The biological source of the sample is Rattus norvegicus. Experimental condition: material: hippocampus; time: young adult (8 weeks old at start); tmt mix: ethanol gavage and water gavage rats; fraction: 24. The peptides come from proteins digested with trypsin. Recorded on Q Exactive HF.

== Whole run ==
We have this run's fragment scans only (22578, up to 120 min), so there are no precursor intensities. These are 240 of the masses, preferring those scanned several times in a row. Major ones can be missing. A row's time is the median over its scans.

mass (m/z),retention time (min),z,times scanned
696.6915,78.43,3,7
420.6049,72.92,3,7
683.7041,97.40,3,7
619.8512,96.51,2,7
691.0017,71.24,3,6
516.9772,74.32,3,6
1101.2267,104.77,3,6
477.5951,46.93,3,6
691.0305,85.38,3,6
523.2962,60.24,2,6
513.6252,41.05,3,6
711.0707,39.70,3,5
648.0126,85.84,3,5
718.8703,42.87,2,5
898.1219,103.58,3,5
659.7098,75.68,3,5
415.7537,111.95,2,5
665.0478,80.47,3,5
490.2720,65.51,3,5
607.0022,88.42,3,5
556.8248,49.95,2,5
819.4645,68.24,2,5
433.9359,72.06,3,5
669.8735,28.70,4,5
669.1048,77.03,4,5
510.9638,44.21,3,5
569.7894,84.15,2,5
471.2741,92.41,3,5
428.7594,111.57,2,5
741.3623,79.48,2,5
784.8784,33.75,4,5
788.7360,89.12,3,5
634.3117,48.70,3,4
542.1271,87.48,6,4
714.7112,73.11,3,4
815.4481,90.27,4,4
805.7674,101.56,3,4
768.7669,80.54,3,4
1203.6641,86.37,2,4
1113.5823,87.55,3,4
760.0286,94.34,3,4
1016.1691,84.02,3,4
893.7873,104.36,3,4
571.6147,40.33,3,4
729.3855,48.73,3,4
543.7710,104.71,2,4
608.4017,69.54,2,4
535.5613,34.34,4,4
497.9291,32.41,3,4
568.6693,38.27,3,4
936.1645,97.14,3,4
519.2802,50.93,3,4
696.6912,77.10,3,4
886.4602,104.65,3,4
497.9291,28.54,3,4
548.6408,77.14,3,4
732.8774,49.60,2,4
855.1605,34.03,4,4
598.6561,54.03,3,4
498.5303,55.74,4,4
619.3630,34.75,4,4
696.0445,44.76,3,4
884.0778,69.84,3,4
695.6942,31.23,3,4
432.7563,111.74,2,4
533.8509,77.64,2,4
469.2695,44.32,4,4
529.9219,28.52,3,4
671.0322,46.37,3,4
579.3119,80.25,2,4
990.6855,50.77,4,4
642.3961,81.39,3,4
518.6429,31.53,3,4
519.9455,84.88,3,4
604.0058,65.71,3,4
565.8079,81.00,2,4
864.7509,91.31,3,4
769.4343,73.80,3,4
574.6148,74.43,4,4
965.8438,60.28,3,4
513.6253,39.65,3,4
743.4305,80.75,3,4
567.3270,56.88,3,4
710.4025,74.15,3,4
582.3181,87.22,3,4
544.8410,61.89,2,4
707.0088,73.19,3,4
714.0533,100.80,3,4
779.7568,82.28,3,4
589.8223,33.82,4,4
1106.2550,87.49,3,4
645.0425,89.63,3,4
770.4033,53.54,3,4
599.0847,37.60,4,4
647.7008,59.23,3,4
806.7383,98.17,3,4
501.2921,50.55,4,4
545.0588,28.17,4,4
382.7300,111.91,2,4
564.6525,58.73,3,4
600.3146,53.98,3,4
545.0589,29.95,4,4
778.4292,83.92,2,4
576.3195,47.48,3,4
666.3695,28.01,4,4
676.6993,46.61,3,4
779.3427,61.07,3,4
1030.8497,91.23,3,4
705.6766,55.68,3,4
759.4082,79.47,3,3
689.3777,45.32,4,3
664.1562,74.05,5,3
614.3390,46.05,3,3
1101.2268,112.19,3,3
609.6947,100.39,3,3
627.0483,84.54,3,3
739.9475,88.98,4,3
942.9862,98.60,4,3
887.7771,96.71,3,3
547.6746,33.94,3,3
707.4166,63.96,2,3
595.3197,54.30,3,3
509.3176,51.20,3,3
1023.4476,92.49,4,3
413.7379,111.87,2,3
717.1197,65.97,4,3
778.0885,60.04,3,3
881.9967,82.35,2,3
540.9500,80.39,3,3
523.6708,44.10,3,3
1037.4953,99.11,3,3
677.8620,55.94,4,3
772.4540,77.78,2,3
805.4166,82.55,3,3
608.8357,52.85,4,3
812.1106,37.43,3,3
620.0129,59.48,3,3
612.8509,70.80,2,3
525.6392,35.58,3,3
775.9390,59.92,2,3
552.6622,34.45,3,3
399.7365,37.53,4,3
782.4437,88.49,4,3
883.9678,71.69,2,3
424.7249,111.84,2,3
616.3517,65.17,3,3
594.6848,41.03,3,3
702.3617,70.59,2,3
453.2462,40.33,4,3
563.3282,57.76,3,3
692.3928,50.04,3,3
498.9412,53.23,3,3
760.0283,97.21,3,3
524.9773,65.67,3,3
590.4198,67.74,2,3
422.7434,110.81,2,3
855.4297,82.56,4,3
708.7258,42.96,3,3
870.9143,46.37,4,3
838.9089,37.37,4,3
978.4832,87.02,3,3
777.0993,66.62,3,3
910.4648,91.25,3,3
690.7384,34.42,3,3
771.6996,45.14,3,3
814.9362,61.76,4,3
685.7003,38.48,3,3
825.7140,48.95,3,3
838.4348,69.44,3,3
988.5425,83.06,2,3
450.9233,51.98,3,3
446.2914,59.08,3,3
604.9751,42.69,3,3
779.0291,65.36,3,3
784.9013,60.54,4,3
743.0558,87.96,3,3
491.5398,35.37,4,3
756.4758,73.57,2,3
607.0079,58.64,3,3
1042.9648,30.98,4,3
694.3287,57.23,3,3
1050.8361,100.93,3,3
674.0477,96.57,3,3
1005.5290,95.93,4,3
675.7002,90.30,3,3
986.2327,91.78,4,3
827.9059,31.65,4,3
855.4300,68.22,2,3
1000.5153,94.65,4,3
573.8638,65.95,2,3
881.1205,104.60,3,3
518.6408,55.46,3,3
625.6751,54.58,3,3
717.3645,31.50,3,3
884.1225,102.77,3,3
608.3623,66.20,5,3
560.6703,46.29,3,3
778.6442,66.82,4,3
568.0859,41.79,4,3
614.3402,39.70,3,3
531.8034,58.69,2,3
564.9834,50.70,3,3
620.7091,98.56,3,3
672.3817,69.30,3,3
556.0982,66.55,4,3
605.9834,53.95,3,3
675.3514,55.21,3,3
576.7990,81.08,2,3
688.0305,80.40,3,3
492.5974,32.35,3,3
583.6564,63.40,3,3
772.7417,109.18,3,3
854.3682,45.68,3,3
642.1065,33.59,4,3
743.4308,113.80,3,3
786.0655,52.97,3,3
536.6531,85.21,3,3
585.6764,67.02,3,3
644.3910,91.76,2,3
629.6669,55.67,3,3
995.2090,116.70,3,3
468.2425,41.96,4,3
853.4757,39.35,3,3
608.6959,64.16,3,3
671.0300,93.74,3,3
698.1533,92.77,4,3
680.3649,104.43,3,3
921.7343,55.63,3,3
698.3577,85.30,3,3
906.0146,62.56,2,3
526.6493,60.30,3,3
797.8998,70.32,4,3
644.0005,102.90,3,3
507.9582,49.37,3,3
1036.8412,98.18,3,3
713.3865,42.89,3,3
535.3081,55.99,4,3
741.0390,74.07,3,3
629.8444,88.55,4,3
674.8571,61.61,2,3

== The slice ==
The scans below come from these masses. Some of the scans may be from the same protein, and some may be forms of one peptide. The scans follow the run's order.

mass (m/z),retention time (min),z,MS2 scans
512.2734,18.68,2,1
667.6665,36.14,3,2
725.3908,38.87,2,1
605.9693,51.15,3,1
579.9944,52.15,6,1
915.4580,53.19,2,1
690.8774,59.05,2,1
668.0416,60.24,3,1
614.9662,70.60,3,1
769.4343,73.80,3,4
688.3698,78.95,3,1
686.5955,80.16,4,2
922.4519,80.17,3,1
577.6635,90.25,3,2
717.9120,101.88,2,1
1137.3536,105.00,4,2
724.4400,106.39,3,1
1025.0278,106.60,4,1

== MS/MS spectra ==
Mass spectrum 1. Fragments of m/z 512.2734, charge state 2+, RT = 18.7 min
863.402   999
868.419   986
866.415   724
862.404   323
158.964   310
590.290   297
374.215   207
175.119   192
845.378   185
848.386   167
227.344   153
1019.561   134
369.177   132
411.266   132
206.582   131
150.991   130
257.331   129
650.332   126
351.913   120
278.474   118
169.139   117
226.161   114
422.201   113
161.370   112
Potential peptides:
1) (+304.21)-ESEGAAR (weak, 40%)
Protein: Serine/threonine-protein kinase N3 (Pkn3, A6JTU9), if the peptide is right
Annotation: 175.12 is y1 | 374.22 is y4 | 590.29 is y6 | 650.33 is b3

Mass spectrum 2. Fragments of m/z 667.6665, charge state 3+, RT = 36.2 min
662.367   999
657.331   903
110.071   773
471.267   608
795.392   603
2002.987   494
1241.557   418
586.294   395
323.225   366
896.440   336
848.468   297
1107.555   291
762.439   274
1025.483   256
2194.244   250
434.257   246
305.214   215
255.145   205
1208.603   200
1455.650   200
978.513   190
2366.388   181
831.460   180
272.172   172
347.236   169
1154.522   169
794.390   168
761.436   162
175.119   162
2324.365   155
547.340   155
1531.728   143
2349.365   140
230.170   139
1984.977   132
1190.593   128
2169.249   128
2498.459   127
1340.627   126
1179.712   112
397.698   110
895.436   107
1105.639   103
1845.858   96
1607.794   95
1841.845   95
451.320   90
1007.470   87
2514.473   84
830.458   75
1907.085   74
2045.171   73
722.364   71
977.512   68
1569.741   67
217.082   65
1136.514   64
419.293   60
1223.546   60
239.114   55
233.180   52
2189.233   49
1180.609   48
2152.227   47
Potential peptides:
1) (+304.21)-EIDVSEETHADAQPR (very strong, 99%)
Protein: Zinc finger, DBF-type containing 2 (Zdbf2, D4A582)
Annotation: 110.07 is imm H | 175.12 is y1 | 217.08 is internal-SE | 239.11 is internal-TH | 255.15 is y2-17 | 272.17 is y2 | 305.21 is tag ion | 397.70 is y7^2 | 434.26 is b1 | 471.27 is y4 | 547.34 is b2 | 586.29 is y5 | 657.33 is y6 | 662.37 is b3 | 761.44 is b4 | 794.39 is y7 | 830.46 is b5-18 | 848.47 is b5 | 895.44 is y8 | 977.51 is b6

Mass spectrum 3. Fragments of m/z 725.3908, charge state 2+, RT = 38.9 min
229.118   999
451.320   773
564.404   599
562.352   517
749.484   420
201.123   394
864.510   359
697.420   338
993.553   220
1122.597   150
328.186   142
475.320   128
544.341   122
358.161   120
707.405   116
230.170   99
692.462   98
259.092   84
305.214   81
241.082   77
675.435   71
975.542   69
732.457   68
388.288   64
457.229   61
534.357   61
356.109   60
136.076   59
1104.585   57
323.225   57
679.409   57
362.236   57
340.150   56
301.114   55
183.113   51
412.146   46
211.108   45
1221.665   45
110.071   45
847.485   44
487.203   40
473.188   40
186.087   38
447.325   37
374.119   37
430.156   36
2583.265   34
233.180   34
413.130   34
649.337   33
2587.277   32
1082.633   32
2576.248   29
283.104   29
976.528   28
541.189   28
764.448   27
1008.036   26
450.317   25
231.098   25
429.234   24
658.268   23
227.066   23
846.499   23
Potential peptides:
1) VEVEEDGQLK(+304.21) (very strong, 99%)
Protein: DnaJ homolog subfamily B member 6 (Dnajb6, Q6AYU3)
Annotation: 186.09 is internal-GQ | 201.12 is a2 | 211.11 is b2-18 | 229.12 is b2 | 231.10 is internal-EE-28 | 241.08 is internal-EE-18 | 259.09 is internal-EE | 301.11 is internal-DGQ | 305.21 is tag ion | 328.19 is b3 | 340.15 is internal-EVE-18 | 356.11 is internal-EED-18 | 358.16 is internal-EVE | 374.12 is internal-EED | 429.23 is a4 | 430.16 is internal-EDGQ | 451.32 is y1 | 457.23 is b4 | 473.19 is internal-VEED | 487.20 is internal-EVEE | 564.40 is y2 | 675.44 is y3-17 | 692.46 is y3 | 732.46 is y4-17 | 749.48 is y4 | 846.50 is y5-18 | 847.49 is y5-17 | 864.51 is y5 | 975.54 is y6-18 | 976.53 is y6-17 | 993.55 is y6 | 1104.59 is y7-18 | 1122.60 is y7 | 1221.67 is y8

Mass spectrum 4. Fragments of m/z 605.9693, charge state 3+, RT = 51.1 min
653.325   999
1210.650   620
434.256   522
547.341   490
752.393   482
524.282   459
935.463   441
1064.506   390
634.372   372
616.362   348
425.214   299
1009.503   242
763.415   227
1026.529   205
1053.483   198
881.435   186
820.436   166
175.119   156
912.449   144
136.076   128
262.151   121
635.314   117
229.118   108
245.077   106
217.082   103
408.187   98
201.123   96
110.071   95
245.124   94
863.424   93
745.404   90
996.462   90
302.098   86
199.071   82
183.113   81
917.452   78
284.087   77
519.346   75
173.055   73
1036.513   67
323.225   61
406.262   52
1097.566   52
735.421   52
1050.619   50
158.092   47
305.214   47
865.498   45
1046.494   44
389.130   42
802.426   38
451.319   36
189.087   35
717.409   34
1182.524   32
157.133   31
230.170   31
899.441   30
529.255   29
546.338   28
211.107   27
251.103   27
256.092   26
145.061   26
Potential peptides:
1) (+304.21)-EISEGDEVEVYSR (very strong, 99%)
Protein: RNA-binding protein FXR1 (Fxr1, Q5XI81)
Annotation: 136.08 is imm Y | 145.06 is internal-GD-28 | 158.09 is y1-17 | 173.06 is internal-GD | 175.12 is y1 | 183.11 is internal-IS-18 | 189.09 is internal-SE-28 | 199.07 is internal-SE-18 | 201.12 is internal-IS | 211.11 is internal-EV-18 | 217.08 is internal-SE | 229.12 is internal-EV | 245.08 is internal-DE | 245.12 is y2-17 | 251.10 is internal-YS | 262.15 is y2 | 284.09 is internal-EGD-18 | 302.10 is internal-EGD | 305.21 is tag ion | 389.13 is internal-SEGD | 406.26 is a1 | 408.19 is y3-17 | 425.21 is y3 | 434.26 is b1 | 519.35 is a2 | 524.28 is y4 | 547.34 is b2 | 616.36 is b3-18 | 634.37 is b3 | 635.31 is y5-18 | 653.33 is y5 | 735.42 is a4 | 745.40 is b4-18 | 752.39 is y6 | 763.42 is b4 | 802.43 is b5-18 | 820.44 is b5 | 863.42 is y7-18 | 881.44 is y7 | 917.45 is b6-18 | 935.46 is b6 | 996.46 is y8 | 1036.51 is a7 | 1046.49 is b7-18 | 1053.48 is y9 | 1064.51 is b7 | 1182.52 is y10

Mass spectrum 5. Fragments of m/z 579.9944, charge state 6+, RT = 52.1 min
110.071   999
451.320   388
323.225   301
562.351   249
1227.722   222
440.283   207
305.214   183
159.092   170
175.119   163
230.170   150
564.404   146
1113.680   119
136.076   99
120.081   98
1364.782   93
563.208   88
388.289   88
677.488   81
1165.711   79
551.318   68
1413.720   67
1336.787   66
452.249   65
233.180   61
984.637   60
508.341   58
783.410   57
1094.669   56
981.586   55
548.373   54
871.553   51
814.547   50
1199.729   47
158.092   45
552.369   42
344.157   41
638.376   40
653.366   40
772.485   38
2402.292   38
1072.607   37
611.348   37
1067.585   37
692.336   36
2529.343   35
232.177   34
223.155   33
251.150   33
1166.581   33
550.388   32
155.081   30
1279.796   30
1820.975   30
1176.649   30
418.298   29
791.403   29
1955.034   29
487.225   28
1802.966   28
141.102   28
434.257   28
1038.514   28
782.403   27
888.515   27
Potential peptides: no peptide assigned

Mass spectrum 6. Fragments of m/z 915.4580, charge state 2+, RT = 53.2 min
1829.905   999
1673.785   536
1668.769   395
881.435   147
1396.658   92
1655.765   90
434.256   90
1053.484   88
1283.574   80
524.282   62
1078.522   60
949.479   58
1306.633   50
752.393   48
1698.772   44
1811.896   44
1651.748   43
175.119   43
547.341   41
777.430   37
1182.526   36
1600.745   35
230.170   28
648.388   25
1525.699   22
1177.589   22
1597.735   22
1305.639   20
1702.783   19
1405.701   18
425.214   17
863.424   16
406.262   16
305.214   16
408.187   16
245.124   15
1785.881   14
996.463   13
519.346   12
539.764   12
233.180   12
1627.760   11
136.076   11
Potential peptides:
1) (+304.21)-EITEGDEVEVYSR (very strong, 99%)
Protein: a variant or close relative of RNA-binding protein FXR1 (Fxr1, Q5XI81)
Annotation: 136.08 is imm Y | 175.12 is y1 | 245.12 is y2-17 | 305.21 is tag ion | 406.26 is a1 | 408.19 is y3-17 | 425.21 is y3 | 434.26 is b1 | 519.35 is a2 | 524.28 is y4 | 547.34 is b2 | 648.39 is b3 | 752.39 is y6 | 777.43 is b4 | 863.42 is y7-18 | 881.44 is y7 | 949.48 is b6 | 996.46 is y8 | 1053.48 is y9 | 1078.52 is b7 | 1177.59 is b8 | 1182.53 is y10 | 1283.57 is y11 | 1306.63 is b9 | 1396.66 is y12 | 1405.70 is b10 | 1829.91 is parent

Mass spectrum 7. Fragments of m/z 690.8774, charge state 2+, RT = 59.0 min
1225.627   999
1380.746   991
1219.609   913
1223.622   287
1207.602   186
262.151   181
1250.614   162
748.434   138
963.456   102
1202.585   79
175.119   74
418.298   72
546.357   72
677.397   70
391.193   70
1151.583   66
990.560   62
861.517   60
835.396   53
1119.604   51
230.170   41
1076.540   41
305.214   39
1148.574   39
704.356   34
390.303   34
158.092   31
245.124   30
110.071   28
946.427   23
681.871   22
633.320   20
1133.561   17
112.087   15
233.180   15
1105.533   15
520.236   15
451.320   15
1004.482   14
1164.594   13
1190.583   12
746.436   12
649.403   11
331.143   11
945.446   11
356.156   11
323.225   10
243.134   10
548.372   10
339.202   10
Potential peptides:
1) (+304.21)-LQMALEESR (very strong, 99%)
Protein: Epsin 2 (Epn2, F1LQ45)
Annotation: 112.09 is imm R-17 | 158.09 is y1-17 | 175.12 is y1 | 245.12 is y2-17 | 262.15 is y2 | 305.21 is tag ion | 331.14 is internal-QMA | 390.30 is a1 | 391.19 is y3 | 418.30 is b1 | 520.24 is y4 | 546.36 is b2 | 633.32 is y5 | 649.40 is a3 | 677.40 is b3 | 681.87 is parent-18^2 | 704.36 is y6 | 748.43 is b4 | 835.40 is y7 | 861.52 is b5 | 945.45 is y8-18 | 946.43 is y8-17 | 963.46 is y8 | 990.56 is b6 | 1119.60 is b7 | 1380.75 is parent

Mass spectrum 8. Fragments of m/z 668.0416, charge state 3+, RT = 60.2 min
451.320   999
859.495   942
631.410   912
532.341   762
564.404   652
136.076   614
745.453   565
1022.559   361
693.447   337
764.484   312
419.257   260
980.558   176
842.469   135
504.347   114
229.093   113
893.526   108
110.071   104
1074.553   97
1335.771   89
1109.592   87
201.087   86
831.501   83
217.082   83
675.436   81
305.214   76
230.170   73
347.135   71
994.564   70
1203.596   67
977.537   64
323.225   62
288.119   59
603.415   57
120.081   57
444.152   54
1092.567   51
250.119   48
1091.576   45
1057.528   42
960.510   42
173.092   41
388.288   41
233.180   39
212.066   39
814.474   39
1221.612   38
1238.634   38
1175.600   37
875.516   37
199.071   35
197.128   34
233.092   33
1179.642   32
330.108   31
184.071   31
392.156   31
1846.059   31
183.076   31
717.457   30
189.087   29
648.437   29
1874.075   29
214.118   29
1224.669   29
Potential peptides:
1) (+304.21)-NIVNNYSEAEIK(+304.21) (very strong, 99%)
Protein: Epsin 2 (Epn2, F1LQ45)
Annotation: 136.08 is imm Y | 173.09 is internal-EA-28 | 183.08 is internal-EA-18 | 189.09 is internal-SE-28 | 199.07 is internal-SE-18 | 201.09 is internal-EA | 214.12 is internal-VN | 217.08 is internal-SE | 229.09 is internal-NN | 288.12 is internal-SEA | 305.21 is tag ion | 392.16 is internal-NNY | 419.26 is b1 | 451.32 is y1 | 504.35 is a2 | 532.34 is b2 | 564.40 is y2 | 603.42 is a3 | 631.41 is b3 | 675.44 is y3-18 | 693.45 is y3 | 717.46 is a4 | 745.45 is b4 | 764.48 is y4 | 831.50 is a5 | 842.47 is b5-17 | 859.50 is b5 | 875.52 is y5-18 | 893.53 is y5 | 980.56 is y6 | 994.56 is a6 | 1022.56 is b6 | 1091.58 is b7-18 | 1092.57 is b7-17 | 1109.59 is b7 | 1221.61 is b8-17 | 1238.63 is b8

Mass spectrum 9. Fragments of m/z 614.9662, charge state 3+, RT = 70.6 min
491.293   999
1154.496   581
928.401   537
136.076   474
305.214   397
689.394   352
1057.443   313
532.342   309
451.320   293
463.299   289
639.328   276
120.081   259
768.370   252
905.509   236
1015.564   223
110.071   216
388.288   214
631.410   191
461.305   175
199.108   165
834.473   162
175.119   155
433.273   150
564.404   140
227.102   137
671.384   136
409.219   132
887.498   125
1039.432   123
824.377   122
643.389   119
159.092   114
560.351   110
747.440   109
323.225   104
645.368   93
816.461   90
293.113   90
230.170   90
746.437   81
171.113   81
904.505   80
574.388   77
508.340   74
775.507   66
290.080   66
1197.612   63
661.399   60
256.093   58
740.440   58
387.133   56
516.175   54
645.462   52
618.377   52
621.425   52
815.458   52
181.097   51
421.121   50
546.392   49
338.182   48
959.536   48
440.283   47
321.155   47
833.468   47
Potential peptides:
1) (+304.21)-WPTPEC(+57.02)EMVAYR (very strong, 99%)
Protein: Zyg-11 family member B, cell cycle regulator (Zyg11b, F1M8P2)
Annotation: 136.08 is imm Y | 159.09 is imm W | 171.11 is internal-VA | 175.12 is y1 | 181.10 is internal-PT-18 | 199.11 is internal-PT | 227.10 is internal-PE | 290.08 is internal-EC(+57.02) | 305.21 is tag ion | 321.16 is y2-17 | 338.18 is y2 | 387.13 is internal-PEC(+57.02) | 409.22 is y3 | 421.12 is internal-C(+57.02)EM | 463.30 is a1 | 491.29 is b1 | 516.18 is internal-PEC(+57.02)E | 560.35 is a2 | 639.33 is y5 | 661.40 is a3 | 671.38 is b3-18 | 689.39 is b3 | 768.37 is y6 | 928.40 is y7 | 1039.43 is y8-18 | 1057.44 is y8 | 1154.50 is y9

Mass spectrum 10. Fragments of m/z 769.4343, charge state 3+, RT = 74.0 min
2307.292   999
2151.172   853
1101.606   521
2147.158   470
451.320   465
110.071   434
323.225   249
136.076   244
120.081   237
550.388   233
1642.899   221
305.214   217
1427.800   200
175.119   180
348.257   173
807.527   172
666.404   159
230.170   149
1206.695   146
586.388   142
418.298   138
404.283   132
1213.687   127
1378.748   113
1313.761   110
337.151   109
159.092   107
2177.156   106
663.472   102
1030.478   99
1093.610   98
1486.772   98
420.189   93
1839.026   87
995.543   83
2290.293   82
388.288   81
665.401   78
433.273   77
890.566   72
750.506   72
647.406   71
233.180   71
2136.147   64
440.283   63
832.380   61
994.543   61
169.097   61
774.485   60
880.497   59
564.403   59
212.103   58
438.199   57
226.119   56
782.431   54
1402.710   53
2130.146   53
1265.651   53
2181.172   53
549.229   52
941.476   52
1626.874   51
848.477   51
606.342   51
Potential peptides: unidentified

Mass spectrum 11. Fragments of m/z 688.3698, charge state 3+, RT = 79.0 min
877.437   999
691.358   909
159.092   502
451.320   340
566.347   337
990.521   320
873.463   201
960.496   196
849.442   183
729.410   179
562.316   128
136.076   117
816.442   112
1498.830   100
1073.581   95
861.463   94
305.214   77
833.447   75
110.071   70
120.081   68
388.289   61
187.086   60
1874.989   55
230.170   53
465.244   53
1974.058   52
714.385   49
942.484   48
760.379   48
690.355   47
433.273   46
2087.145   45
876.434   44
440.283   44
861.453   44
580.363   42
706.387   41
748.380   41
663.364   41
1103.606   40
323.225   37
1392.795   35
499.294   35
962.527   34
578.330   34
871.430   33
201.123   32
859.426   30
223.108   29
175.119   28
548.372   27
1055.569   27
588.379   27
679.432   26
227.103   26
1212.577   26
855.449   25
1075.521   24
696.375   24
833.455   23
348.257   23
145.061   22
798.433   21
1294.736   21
Potential peptides:
1) (+304.21)-GAEEWILSGSYDK(+304.21) (very strong, 99%)
Protein: Ribosome biogenesis protein WDR12 (Wdr12, P61480)
Annotation: 136.08 is imm Y | 145.06 is internal-SG | 159.09 is imm W | 201.12 is internal-LS | 305.21 is tag ion | 433.27 is b2 | 451.32 is y1 | 562.32 is b3 | 566.35 is y2 | 663.36 is a4 | 691.36 is b4 | 729.41 is y3 | 798.43 is y4-18 | 816.44 is y4 | 849.44 is a5 | 855.45 is y5-18 | 859.43 is b5-18 | 873.46 is y5 | 877.44 is b5 | 942.48 is y6-18 | 960.50 is y6 | 962.53 is a6 | 990.52 is b6 | 1055.57 is y7-18 | 1073.58 is y7 | 1103.61 is b7

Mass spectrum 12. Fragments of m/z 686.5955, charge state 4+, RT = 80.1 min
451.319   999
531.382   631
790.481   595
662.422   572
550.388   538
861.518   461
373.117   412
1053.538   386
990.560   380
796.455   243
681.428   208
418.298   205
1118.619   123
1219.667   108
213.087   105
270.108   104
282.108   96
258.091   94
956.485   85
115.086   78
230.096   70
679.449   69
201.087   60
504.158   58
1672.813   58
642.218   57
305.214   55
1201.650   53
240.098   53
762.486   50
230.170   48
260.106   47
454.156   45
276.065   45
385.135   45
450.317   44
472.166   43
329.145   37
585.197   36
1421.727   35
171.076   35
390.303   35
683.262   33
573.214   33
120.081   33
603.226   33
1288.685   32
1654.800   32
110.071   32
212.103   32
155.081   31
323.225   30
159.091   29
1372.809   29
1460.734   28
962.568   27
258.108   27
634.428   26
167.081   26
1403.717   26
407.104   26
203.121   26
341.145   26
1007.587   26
Potential peptides:
1) (+304.21)-LLMQAEQTSDGPDPC(+57.02)DMVK(+304.21) (very strong, 99%)
Protein: Voltage-dependent calcium channel subunit alpha-2/delta-1 (Cacna2d1, P54290)
Annotation: 155.08 is internal-GP | 201.09 is internal-AE | 213.09 is internal-PD | 230.10 is internal-PC(+57.02)-28 | 240.10 is internal-EQ-18 | 258.09 is internal-PC(+57.02) | 258.11 is internal-EQ | 260.11 is internal-MQ | 270.11 is internal-DGP | 276.07 is internal-C(+57.02)D | 305.21 is tag ion | 329.15 is internal-QAE | 373.12 is internal-DPC(+57.02) | 385.14 is internal-DGPD | 390.30 is a1 | 407.10 is internal-C(+57.02)DM | 418.30 is b1 | 451.32 is y1 | 504.16 is internal-PC(+57.02)DM | 531.38 is b2 | 550.39 is y2 | 585.20 is internal-PDPC(+57.02)D | 603.23 is internal-PC(+57.02)DMV | 634.43 is a3 | 662.42 is b3 | 681.43 is y3 | 762.49 is a4 | 790.48 is b4 | 796.46 is y4 | 861.52 is b5 | 956.49 is y5 | 962.57 is a6 | 990.56 is b6 | 1053.54 is y6 | 1118.62 is b7 | 1201.65 is b8-18 | 1219.67 is b8 | 1288.69 is b9-18 | 1403.72 is b10-18 | 1421.73 is b10 | 1460.73 is b11-18 | 1672.81 is b13-18

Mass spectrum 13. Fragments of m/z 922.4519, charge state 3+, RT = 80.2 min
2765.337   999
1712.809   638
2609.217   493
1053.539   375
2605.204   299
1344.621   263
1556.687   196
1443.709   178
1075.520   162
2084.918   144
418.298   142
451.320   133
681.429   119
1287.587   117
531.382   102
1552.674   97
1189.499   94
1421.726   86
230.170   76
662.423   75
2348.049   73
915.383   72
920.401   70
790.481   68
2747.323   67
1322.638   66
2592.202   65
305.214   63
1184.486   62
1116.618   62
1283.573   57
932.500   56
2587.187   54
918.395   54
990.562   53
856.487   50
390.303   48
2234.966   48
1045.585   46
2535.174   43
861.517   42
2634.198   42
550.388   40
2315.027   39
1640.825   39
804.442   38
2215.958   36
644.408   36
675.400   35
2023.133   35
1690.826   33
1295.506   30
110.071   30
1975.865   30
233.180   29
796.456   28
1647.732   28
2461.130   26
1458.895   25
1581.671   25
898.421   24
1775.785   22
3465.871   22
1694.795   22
Compared with scan 12, this peptide measures about 21.98 Da heavier. Shared peaks include scan 12's b4, b5, b6, y1, y2, y3, y4 and y6. Shifted by that mass: scan 12's b10 to 1443.71.
Potential peptides:
1) (+304.21)-LLMQAEQTSDGPDPC(+57.02)DMVK(+304.21) and a sodium ion in place of a proton (+21.982 Da), position not fixed by the fragments (strong, 90%)
Protein: Voltage-dependent calcium channel subunit alpha-2/delta-1 (Cacna2d1, P54290)
Annotation: 305.21 is tag ion | 390.30 is a1 | 418.30 is b1 | 451.32 is y1 | 531.38 is b2 | 550.39 is y2 | 644.41 is b3-18 | 662.42 is b3 | 681.43 is y3 | 790.48 is b4 | 796.46 is y4 | 861.52 is b5 | 990.56 is b6 | 1053.54 is y6 | 1322.64 is y9 | 1443.71 is b10 | 1647.73 is y12 | 1694.80 is b13-18 | 1712.81 is b13 | 1775.79 is y13 | 1975.87 is y15 | 2084.92 is b16 | 2215.96 is b17 | 2234.97 is y17 | 2315.03 is b18 | 2348.05 is y18 | 2765.34 is parent

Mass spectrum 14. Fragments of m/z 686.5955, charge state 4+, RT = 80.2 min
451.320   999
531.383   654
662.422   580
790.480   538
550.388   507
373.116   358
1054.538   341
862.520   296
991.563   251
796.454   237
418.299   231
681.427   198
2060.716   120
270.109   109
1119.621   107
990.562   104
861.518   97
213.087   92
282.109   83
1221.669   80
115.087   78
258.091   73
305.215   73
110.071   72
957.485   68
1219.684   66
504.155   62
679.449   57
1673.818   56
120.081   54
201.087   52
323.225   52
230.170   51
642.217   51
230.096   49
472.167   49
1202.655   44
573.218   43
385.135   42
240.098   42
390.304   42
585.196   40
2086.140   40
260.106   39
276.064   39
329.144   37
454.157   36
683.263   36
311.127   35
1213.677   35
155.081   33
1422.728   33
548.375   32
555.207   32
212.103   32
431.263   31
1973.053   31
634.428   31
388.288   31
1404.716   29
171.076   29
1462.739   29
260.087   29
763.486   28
Same precursor as scan 12 and at about the same time. Recurring here: that scan's b3, b4, b5, b6, y1, y2, y3 and y4.
Potential peptides:
1) (+304.21)-LLMQAEQTSDGPDPC(+57.02)DMVK(+304.21) (very strong, 99%)
Protein: Voltage-dependent calcium channel subunit alpha-2/delta-1 (Cacna2d1, P54290)
Annotation: 155.08 is internal-GP | 201.09 is internal-AE | 213.09 is internal-PD | 230.10 is internal-PC(+57.02)-28 | 258.09 is internal-PC(+57.02) | 260.09 is internal-SDG | 260.11 is internal-MQ | 270.11 is internal-DGP | 276.06 is internal-C(+57.02)D | 305.22 is tag ion | 329.14 is internal-QAE | 373.12 is internal-DPC(+57.02) | 385.14 is internal-DGPD | 390.30 is a1 | 418.30 is b1 | 451.32 is y1 | 504.16 is internal-PC(+57.02)DM | 531.38 is b2 | 550.39 is y2 | 585.20 is internal-PDPC(+57.02)D | 634.43 is a3 | 662.42 is b3 | 681.43 is y3 | 790.48 is b4 | 796.45 is y4 | 861.52 is b5 | 990.56 is b6

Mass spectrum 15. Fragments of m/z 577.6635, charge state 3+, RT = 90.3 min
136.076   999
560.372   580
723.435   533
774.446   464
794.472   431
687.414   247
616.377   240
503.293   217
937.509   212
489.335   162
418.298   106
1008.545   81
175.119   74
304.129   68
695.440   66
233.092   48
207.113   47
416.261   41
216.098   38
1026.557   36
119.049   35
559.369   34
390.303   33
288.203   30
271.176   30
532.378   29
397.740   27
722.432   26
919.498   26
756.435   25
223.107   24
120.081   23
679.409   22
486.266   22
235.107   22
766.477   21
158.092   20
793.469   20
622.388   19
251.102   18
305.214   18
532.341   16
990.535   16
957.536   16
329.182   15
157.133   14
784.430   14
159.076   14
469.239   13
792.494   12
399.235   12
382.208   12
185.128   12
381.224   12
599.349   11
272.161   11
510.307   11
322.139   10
Potential peptides:
1) (+304.21)-IAAYAYSALSQIR (very strong, 99%)
Protein: Ragulator complex protein LAMTOR1 (Lamtor1, Q6P791)
Annotation: 136.08 is imm Y | 157.13 is internal-AL-28 | 158.09 is y1-17 | 159.08 is internal-SA | 175.12 is y1 | 185.13 is internal-AL | 207.11 is internal-AY-28 | 216.10 is internal-SQ | 223.11 is internal-YS-28 | 233.09 is internal-YS-18 | 235.11 is internal-AY | 251.10 is internal-YS | 271.18 is y2-17 | 272.16 is internal-SAL | 288.20 is y2 | 304.13 is internal-AYS-18 | 305.21 is tag ion | 322.14 is internal-AYS | 329.18 is internal-LSQ | 390.30 is a1 | 399.24 is y3-17 | 416.26 is y3 | 418.30 is b1 | 486.27 is y4-17 | 489.34 is b2 | 503.29 is y4 | 532.38 is a3 | 560.37 is b3 | 599.35 is y5-17 | 616.38 is y5 | 687.41 is y6 | 695.44 is a4 | 723.44 is b4 | 756.44 is y7-18 | 766.48 is a5 | 774.45 is y7 | 794.47 is b5 | 919.50 is y8-18 | 937.51 is y8 | 957.54 is b6 | 990.54 is y9-18 | 1008.55 is y9 | 1026.56 is b7-18

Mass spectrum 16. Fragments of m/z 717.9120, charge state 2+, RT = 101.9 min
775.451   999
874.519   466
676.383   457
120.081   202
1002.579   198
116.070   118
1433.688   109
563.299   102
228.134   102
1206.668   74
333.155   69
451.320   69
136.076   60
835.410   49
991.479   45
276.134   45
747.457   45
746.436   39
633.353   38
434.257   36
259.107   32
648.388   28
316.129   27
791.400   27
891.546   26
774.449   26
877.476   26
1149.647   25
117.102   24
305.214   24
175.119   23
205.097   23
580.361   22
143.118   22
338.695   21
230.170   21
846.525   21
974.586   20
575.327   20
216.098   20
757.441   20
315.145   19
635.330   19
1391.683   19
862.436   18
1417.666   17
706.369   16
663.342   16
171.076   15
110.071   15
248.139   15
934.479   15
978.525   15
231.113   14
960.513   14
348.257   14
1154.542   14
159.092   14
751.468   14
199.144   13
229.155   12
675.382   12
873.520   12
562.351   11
Potential peptides:
1) (+304.21)-EELVVQFGIP (very strong, 99%)
Protein: Ragulator complex protein LAMTOR1 (Lamtor1, Q6P791)
Annotation: 116.07 is y1 | 120.08 is imm F | 199.14 is internal-VV | 205.10 is internal-FG | 228.13 is internal-VQ | 229.16 is y2 | 248.14 is internal-QF-28 | 276.13 is internal-QF | 305.21 is tag ion | 333.16 is internal-QFG | 434.26 is b1 | 563.30 is b2 | 648.39 is a3 | 676.38 is b3 | 747.46 is a4 | 757.44 is b4-18 | 775.45 is b4 | 846.53 is a5 | 874.52 is b5 | 974.59 is a6 | 1002.58 is b6 | 1149.65 is b7 | 1206.67 is b8

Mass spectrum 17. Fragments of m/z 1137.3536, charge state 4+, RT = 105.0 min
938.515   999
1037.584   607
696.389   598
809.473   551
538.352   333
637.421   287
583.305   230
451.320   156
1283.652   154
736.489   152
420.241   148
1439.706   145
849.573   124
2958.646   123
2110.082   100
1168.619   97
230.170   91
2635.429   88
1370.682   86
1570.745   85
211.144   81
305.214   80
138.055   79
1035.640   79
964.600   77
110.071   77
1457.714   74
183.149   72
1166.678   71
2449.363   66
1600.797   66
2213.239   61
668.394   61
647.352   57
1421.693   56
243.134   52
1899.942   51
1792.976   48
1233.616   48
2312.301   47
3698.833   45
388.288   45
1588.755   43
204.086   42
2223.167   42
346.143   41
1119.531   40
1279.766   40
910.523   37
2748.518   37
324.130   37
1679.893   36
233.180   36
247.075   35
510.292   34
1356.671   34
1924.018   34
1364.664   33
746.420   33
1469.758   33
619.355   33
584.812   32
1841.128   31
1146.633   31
Potential peptides:
1) (+304.21)-DYIIEVMDSSMPLIGEHVEEDK(+304.21)QLMADLVVSK(+304.21) (very strong, 99%)
Protein: Synapsin-3 (Syn3, O70441)
Annotation: 110.07 is imm H | 183.15 is internal-PL-28 | 211.14 is internal-PL | 243.13 is internal-IE | 247.08 is internal-MD | 305.21 is tag ion | 324.13 is internal-GEH | 346.14 is internal-VMD | 420.24 is b1 | 451.32 is y1 | 510.29 is internal-PLIGE | 538.35 is y2 | 583.31 is b2 | 637.42 is y3 | 647.35 is internal-PLIGEH | 668.39 is a3 | 696.39 is b3 | 736.49 is y4 | 809.47 is b4 | 849.57 is y5 | 910.52 is a5 | 938.52 is b5 | 964.60 is y6 | 1035.64 is y7 | 1037.58 is b6 | 1166.68 is y8 | 1168.62 is b7 | 1279.77 is y9 | 1283.65 is b8 | 1370.68 is b9 | 1439.71 is b10-18 | 1457.71 is b10 | 1570.75 is b11-18 | 1588.76 is b11 | 2213.24 is y14 | 2312.30 is y15 | 2449.36 is y16 | 2635.43 is y18 | 2748.52 is y19 | 2958.65 is y21

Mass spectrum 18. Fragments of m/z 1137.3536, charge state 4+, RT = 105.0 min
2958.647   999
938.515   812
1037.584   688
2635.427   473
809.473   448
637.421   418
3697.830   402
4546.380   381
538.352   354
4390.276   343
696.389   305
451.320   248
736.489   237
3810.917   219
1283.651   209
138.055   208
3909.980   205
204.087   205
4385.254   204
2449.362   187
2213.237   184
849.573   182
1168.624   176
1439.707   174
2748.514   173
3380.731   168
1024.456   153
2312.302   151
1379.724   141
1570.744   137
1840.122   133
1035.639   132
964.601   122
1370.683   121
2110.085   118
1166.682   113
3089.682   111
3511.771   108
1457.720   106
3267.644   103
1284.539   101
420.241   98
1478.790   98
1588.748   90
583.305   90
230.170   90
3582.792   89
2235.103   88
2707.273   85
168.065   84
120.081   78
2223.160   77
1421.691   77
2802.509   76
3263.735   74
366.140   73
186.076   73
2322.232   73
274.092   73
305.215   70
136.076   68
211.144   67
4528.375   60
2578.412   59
The same precursor as scan 17 and at about the same time. Shared peaks include that scan's y7, y8, y14, y15, y16, y18, y19 and y21.
Potential peptides:
1) (+304.21)-DYIIEVMDSSMPLIGEHVEEDK(+304.21)QLMADLVVSK(+304.21) (very strong, 99%)
Protein: Synapsin-3 (Syn3, O70441)
Annotation: 136.08 is imm Y | 211.14 is internal-PL | 305.22 is tag ion | 420.24 is b1 | 451.32 is y1 | 538.35 is y2 | 583.31 is b2 | 637.42 is y3 | 696.39 is b3 | 736.49 is y4 | 809.47 is b4 | 849.57 is y5 | 938.52 is b5 | 964.60 is y6 | 1035.64 is y7 | 1037.58 is b6 | 1166.68 is y8 | 1168.62 is b7 | 1283.65 is b8 | 1370.68 is b9 | 1439.71 is b10-18 | 1457.72 is b10 | 1570.74 is b11-18 | 1588.75 is b11 | 1840.12 is y11 | 2213.24 is y14 | 2235.10 is b17 | 2312.30 is y15 | 2449.36 is y16 | 2578.41 is y17 | 2635.43 is y18 | 2707.27 is b21 | 2748.51 is y19 | 2958.65 is y21 | 3089.68 is y22 | 3263.74 is y24 | 3267.64 is b23 | 3380.73 is b24 | 3511.77 is b25 | 3582.79 is b26 | 3697.83 is b27 | 3810.92 is b28 | 3909.98 is b29 | 4546.38 is parent

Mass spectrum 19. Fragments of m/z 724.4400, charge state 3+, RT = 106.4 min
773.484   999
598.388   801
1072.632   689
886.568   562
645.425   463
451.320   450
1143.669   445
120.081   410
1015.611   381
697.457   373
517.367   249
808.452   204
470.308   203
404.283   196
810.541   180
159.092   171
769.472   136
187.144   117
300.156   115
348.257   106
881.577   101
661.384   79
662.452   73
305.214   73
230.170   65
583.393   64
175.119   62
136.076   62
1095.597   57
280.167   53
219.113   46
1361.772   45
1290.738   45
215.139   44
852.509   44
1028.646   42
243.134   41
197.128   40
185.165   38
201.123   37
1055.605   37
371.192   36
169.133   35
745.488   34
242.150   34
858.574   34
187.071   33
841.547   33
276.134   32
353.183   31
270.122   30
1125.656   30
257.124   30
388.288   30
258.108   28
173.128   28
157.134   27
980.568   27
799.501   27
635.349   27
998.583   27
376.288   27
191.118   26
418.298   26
Potential peptides:
1) (+304.21)-VIQQLEGAFALVFK(+304.21) (very strong, 99%)
Protein: Glutamine--fructose-6-phosphate aminotransferase [isomerizing] 1 (Gfpt1, P82808) (or a close relative)
Annotation: 120.08 is imm F | 187.07 is internal-EG | 191.12 is internal-AF-28 | 215.14 is internal-LE-28 | 219.11 is internal-AF | 242.15 is internal-IQ | 243.13 is internal-LE | 257.12 is internal-QQ | 258.11 is internal-EGA | 276.13 is internal-GAF | 300.16 is internal-LEG | 305.21 is tag ion | 353.18 is internal-QLE-18 | 371.19 is internal-QLE | 376.29 is a1 | 404.28 is b1 | 451.32 is y1 | 517.37 is b2 | 598.39 is y2 | 645.43 is b3 | 697.46 is y3 | 745.49 is a4 | 773.48 is b4 | 810.54 is y4 | 858.57 is a5 | 881.58 is y5 | 886.57 is b5 | 998.58 is b6-17 | 1015.61 is b6 | 1028.65 is y6 | 1055.61 is b7-17 | 1072.63 is b7 | 1125.66 is b8-18 | 1143.67 is b8 | 1290.74 is b9 | 1361.77 is b10

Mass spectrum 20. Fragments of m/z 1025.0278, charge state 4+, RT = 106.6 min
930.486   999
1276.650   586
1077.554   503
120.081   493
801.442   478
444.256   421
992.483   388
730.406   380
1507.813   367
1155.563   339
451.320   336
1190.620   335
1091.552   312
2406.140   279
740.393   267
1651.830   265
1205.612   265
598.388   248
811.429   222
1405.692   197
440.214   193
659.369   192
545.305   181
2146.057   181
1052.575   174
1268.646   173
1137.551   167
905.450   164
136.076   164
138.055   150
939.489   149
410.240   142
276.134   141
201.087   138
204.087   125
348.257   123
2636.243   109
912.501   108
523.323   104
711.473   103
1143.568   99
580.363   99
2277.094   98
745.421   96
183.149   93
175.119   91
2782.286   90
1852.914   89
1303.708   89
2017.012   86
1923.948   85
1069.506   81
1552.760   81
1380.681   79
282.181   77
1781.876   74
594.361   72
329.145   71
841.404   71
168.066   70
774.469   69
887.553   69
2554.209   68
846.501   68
Potential peptides:
1) (+304.21)-PQEAAEFQAEFVPIAQLAAESDFIVVSC(+57.02)SLTPATR (very strong, 99%)
Protein: Glyoxylate reductase/hydroxypyruvate reductase (Grhpr, A0A8J8XIM5)
Annotation: 120.08 is imm F | 175.12 is y1 | 201.09 is internal-EA | 276.13 is internal-FQ | 282.18 is internal-PIA | 329.15 is internal-QEA | 410.24 is internal-PIAQ | 444.26 is y4 | 523.32 is internal-PIAQL | 545.31 is y5 | 594.36 is internal-PIAQLA | 659.37 is b3 | 730.41 is b4 | 745.42 is y7 | 801.44 is b5 | 905.45 is y8 | 930.49 is b6 | 992.48 is y9 | 1077.55 is b7 | 1091.55 is y10 | 1190.62 is y11 | 1205.61 is b8 | 1276.65 is b9 | 1303.71 is y12 | 1405.69 is b10 | 1552.76 is b11 | 1651.83 is b12 | 1781.88 is y16 | 1852.91 is y17 | 1923.95 is y18

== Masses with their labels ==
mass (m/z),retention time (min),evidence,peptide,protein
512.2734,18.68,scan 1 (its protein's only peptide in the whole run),(+304.21)-ESEGAAR (only a guess),"Pkn3, if the peptide is right (rests on one peptide)"
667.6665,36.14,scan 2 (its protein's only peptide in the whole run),(+304.21)-EIDVSEETHADAQPR,Zdbf2 (rests on one peptide)
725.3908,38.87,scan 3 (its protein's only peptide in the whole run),VEVEEDGQLK(+304.21),Dnajb6 (rests on one peptide)
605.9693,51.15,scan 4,(+304.21)-EISEGDEVEVYSR,Fxr1
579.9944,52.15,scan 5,unknown,-
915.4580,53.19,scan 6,(+304.21)-EITEGDEVEVYSR,a variant or close relative of Fxr1
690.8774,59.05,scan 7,(+304.21)-LQMALEESR,Epn2
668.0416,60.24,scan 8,(+304.21)-NIVNNYSEAEIK(+304.21),Epn2
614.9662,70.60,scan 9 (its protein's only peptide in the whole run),(+304.21)-WPTPEC(+57.02)EMVAYR,Zyg11b (rests on one peptide)
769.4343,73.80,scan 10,unknown,-
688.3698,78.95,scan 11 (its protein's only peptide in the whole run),(+304.21)-GAEEWILSGSYDK(+304.21),Wdr12 (rests on one peptide)
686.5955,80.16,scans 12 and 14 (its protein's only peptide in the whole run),(+304.21)-LLMQAEQTSDGPDPC(+57.02)DMVK(+304.21),Cacna2d1 (rests on one peptide)
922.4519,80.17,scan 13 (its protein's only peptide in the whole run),(+304.21)-LLMQAEQTSDGPDPC(+57.02)DMVK(+304.21) with a sodium ion in place of a proton (+21.982 Da) (unlocalised),Cacna2d1 (rests on one peptide)
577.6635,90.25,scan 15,(+304.21)-IAAYAYSALSQIR,Lamtor1
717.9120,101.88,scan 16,(+304.21)-EELVVQFGIP,Lamtor1
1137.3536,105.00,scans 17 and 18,(+304.21)-DYIIEVMDSSMPLIGEHVEEDK(+304.21)QLMADLVVSK(+304.21),Syn3
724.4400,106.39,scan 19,(+304.21)-VIQQLEGAFALVFK(+304.21),Gfpt1 (or a close relative)
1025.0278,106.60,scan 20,(+304.21)-PQEAAEFQAEFVPIAQLAAESDFIVVSC(+57.02)SLTPATR,Grhpr

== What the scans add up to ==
- Scans 4 and 6: 2 peptides of RNA-binding protein FXR1 (Fxr1, Q5XI81) or of its close relatives.
- Scans 7 and 8: 2 peptides of Epsin 2 (Epn2, F1LQ45). These scans cover residues 12-23 and 317-325 of its 652 residues.
- Scans 15 and 16: 2 peptides of Ragulator complex protein LAMTOR1 (Lamtor1, Q6P791). These scans cover residues 135-147 and 152-161 of its 161 residues.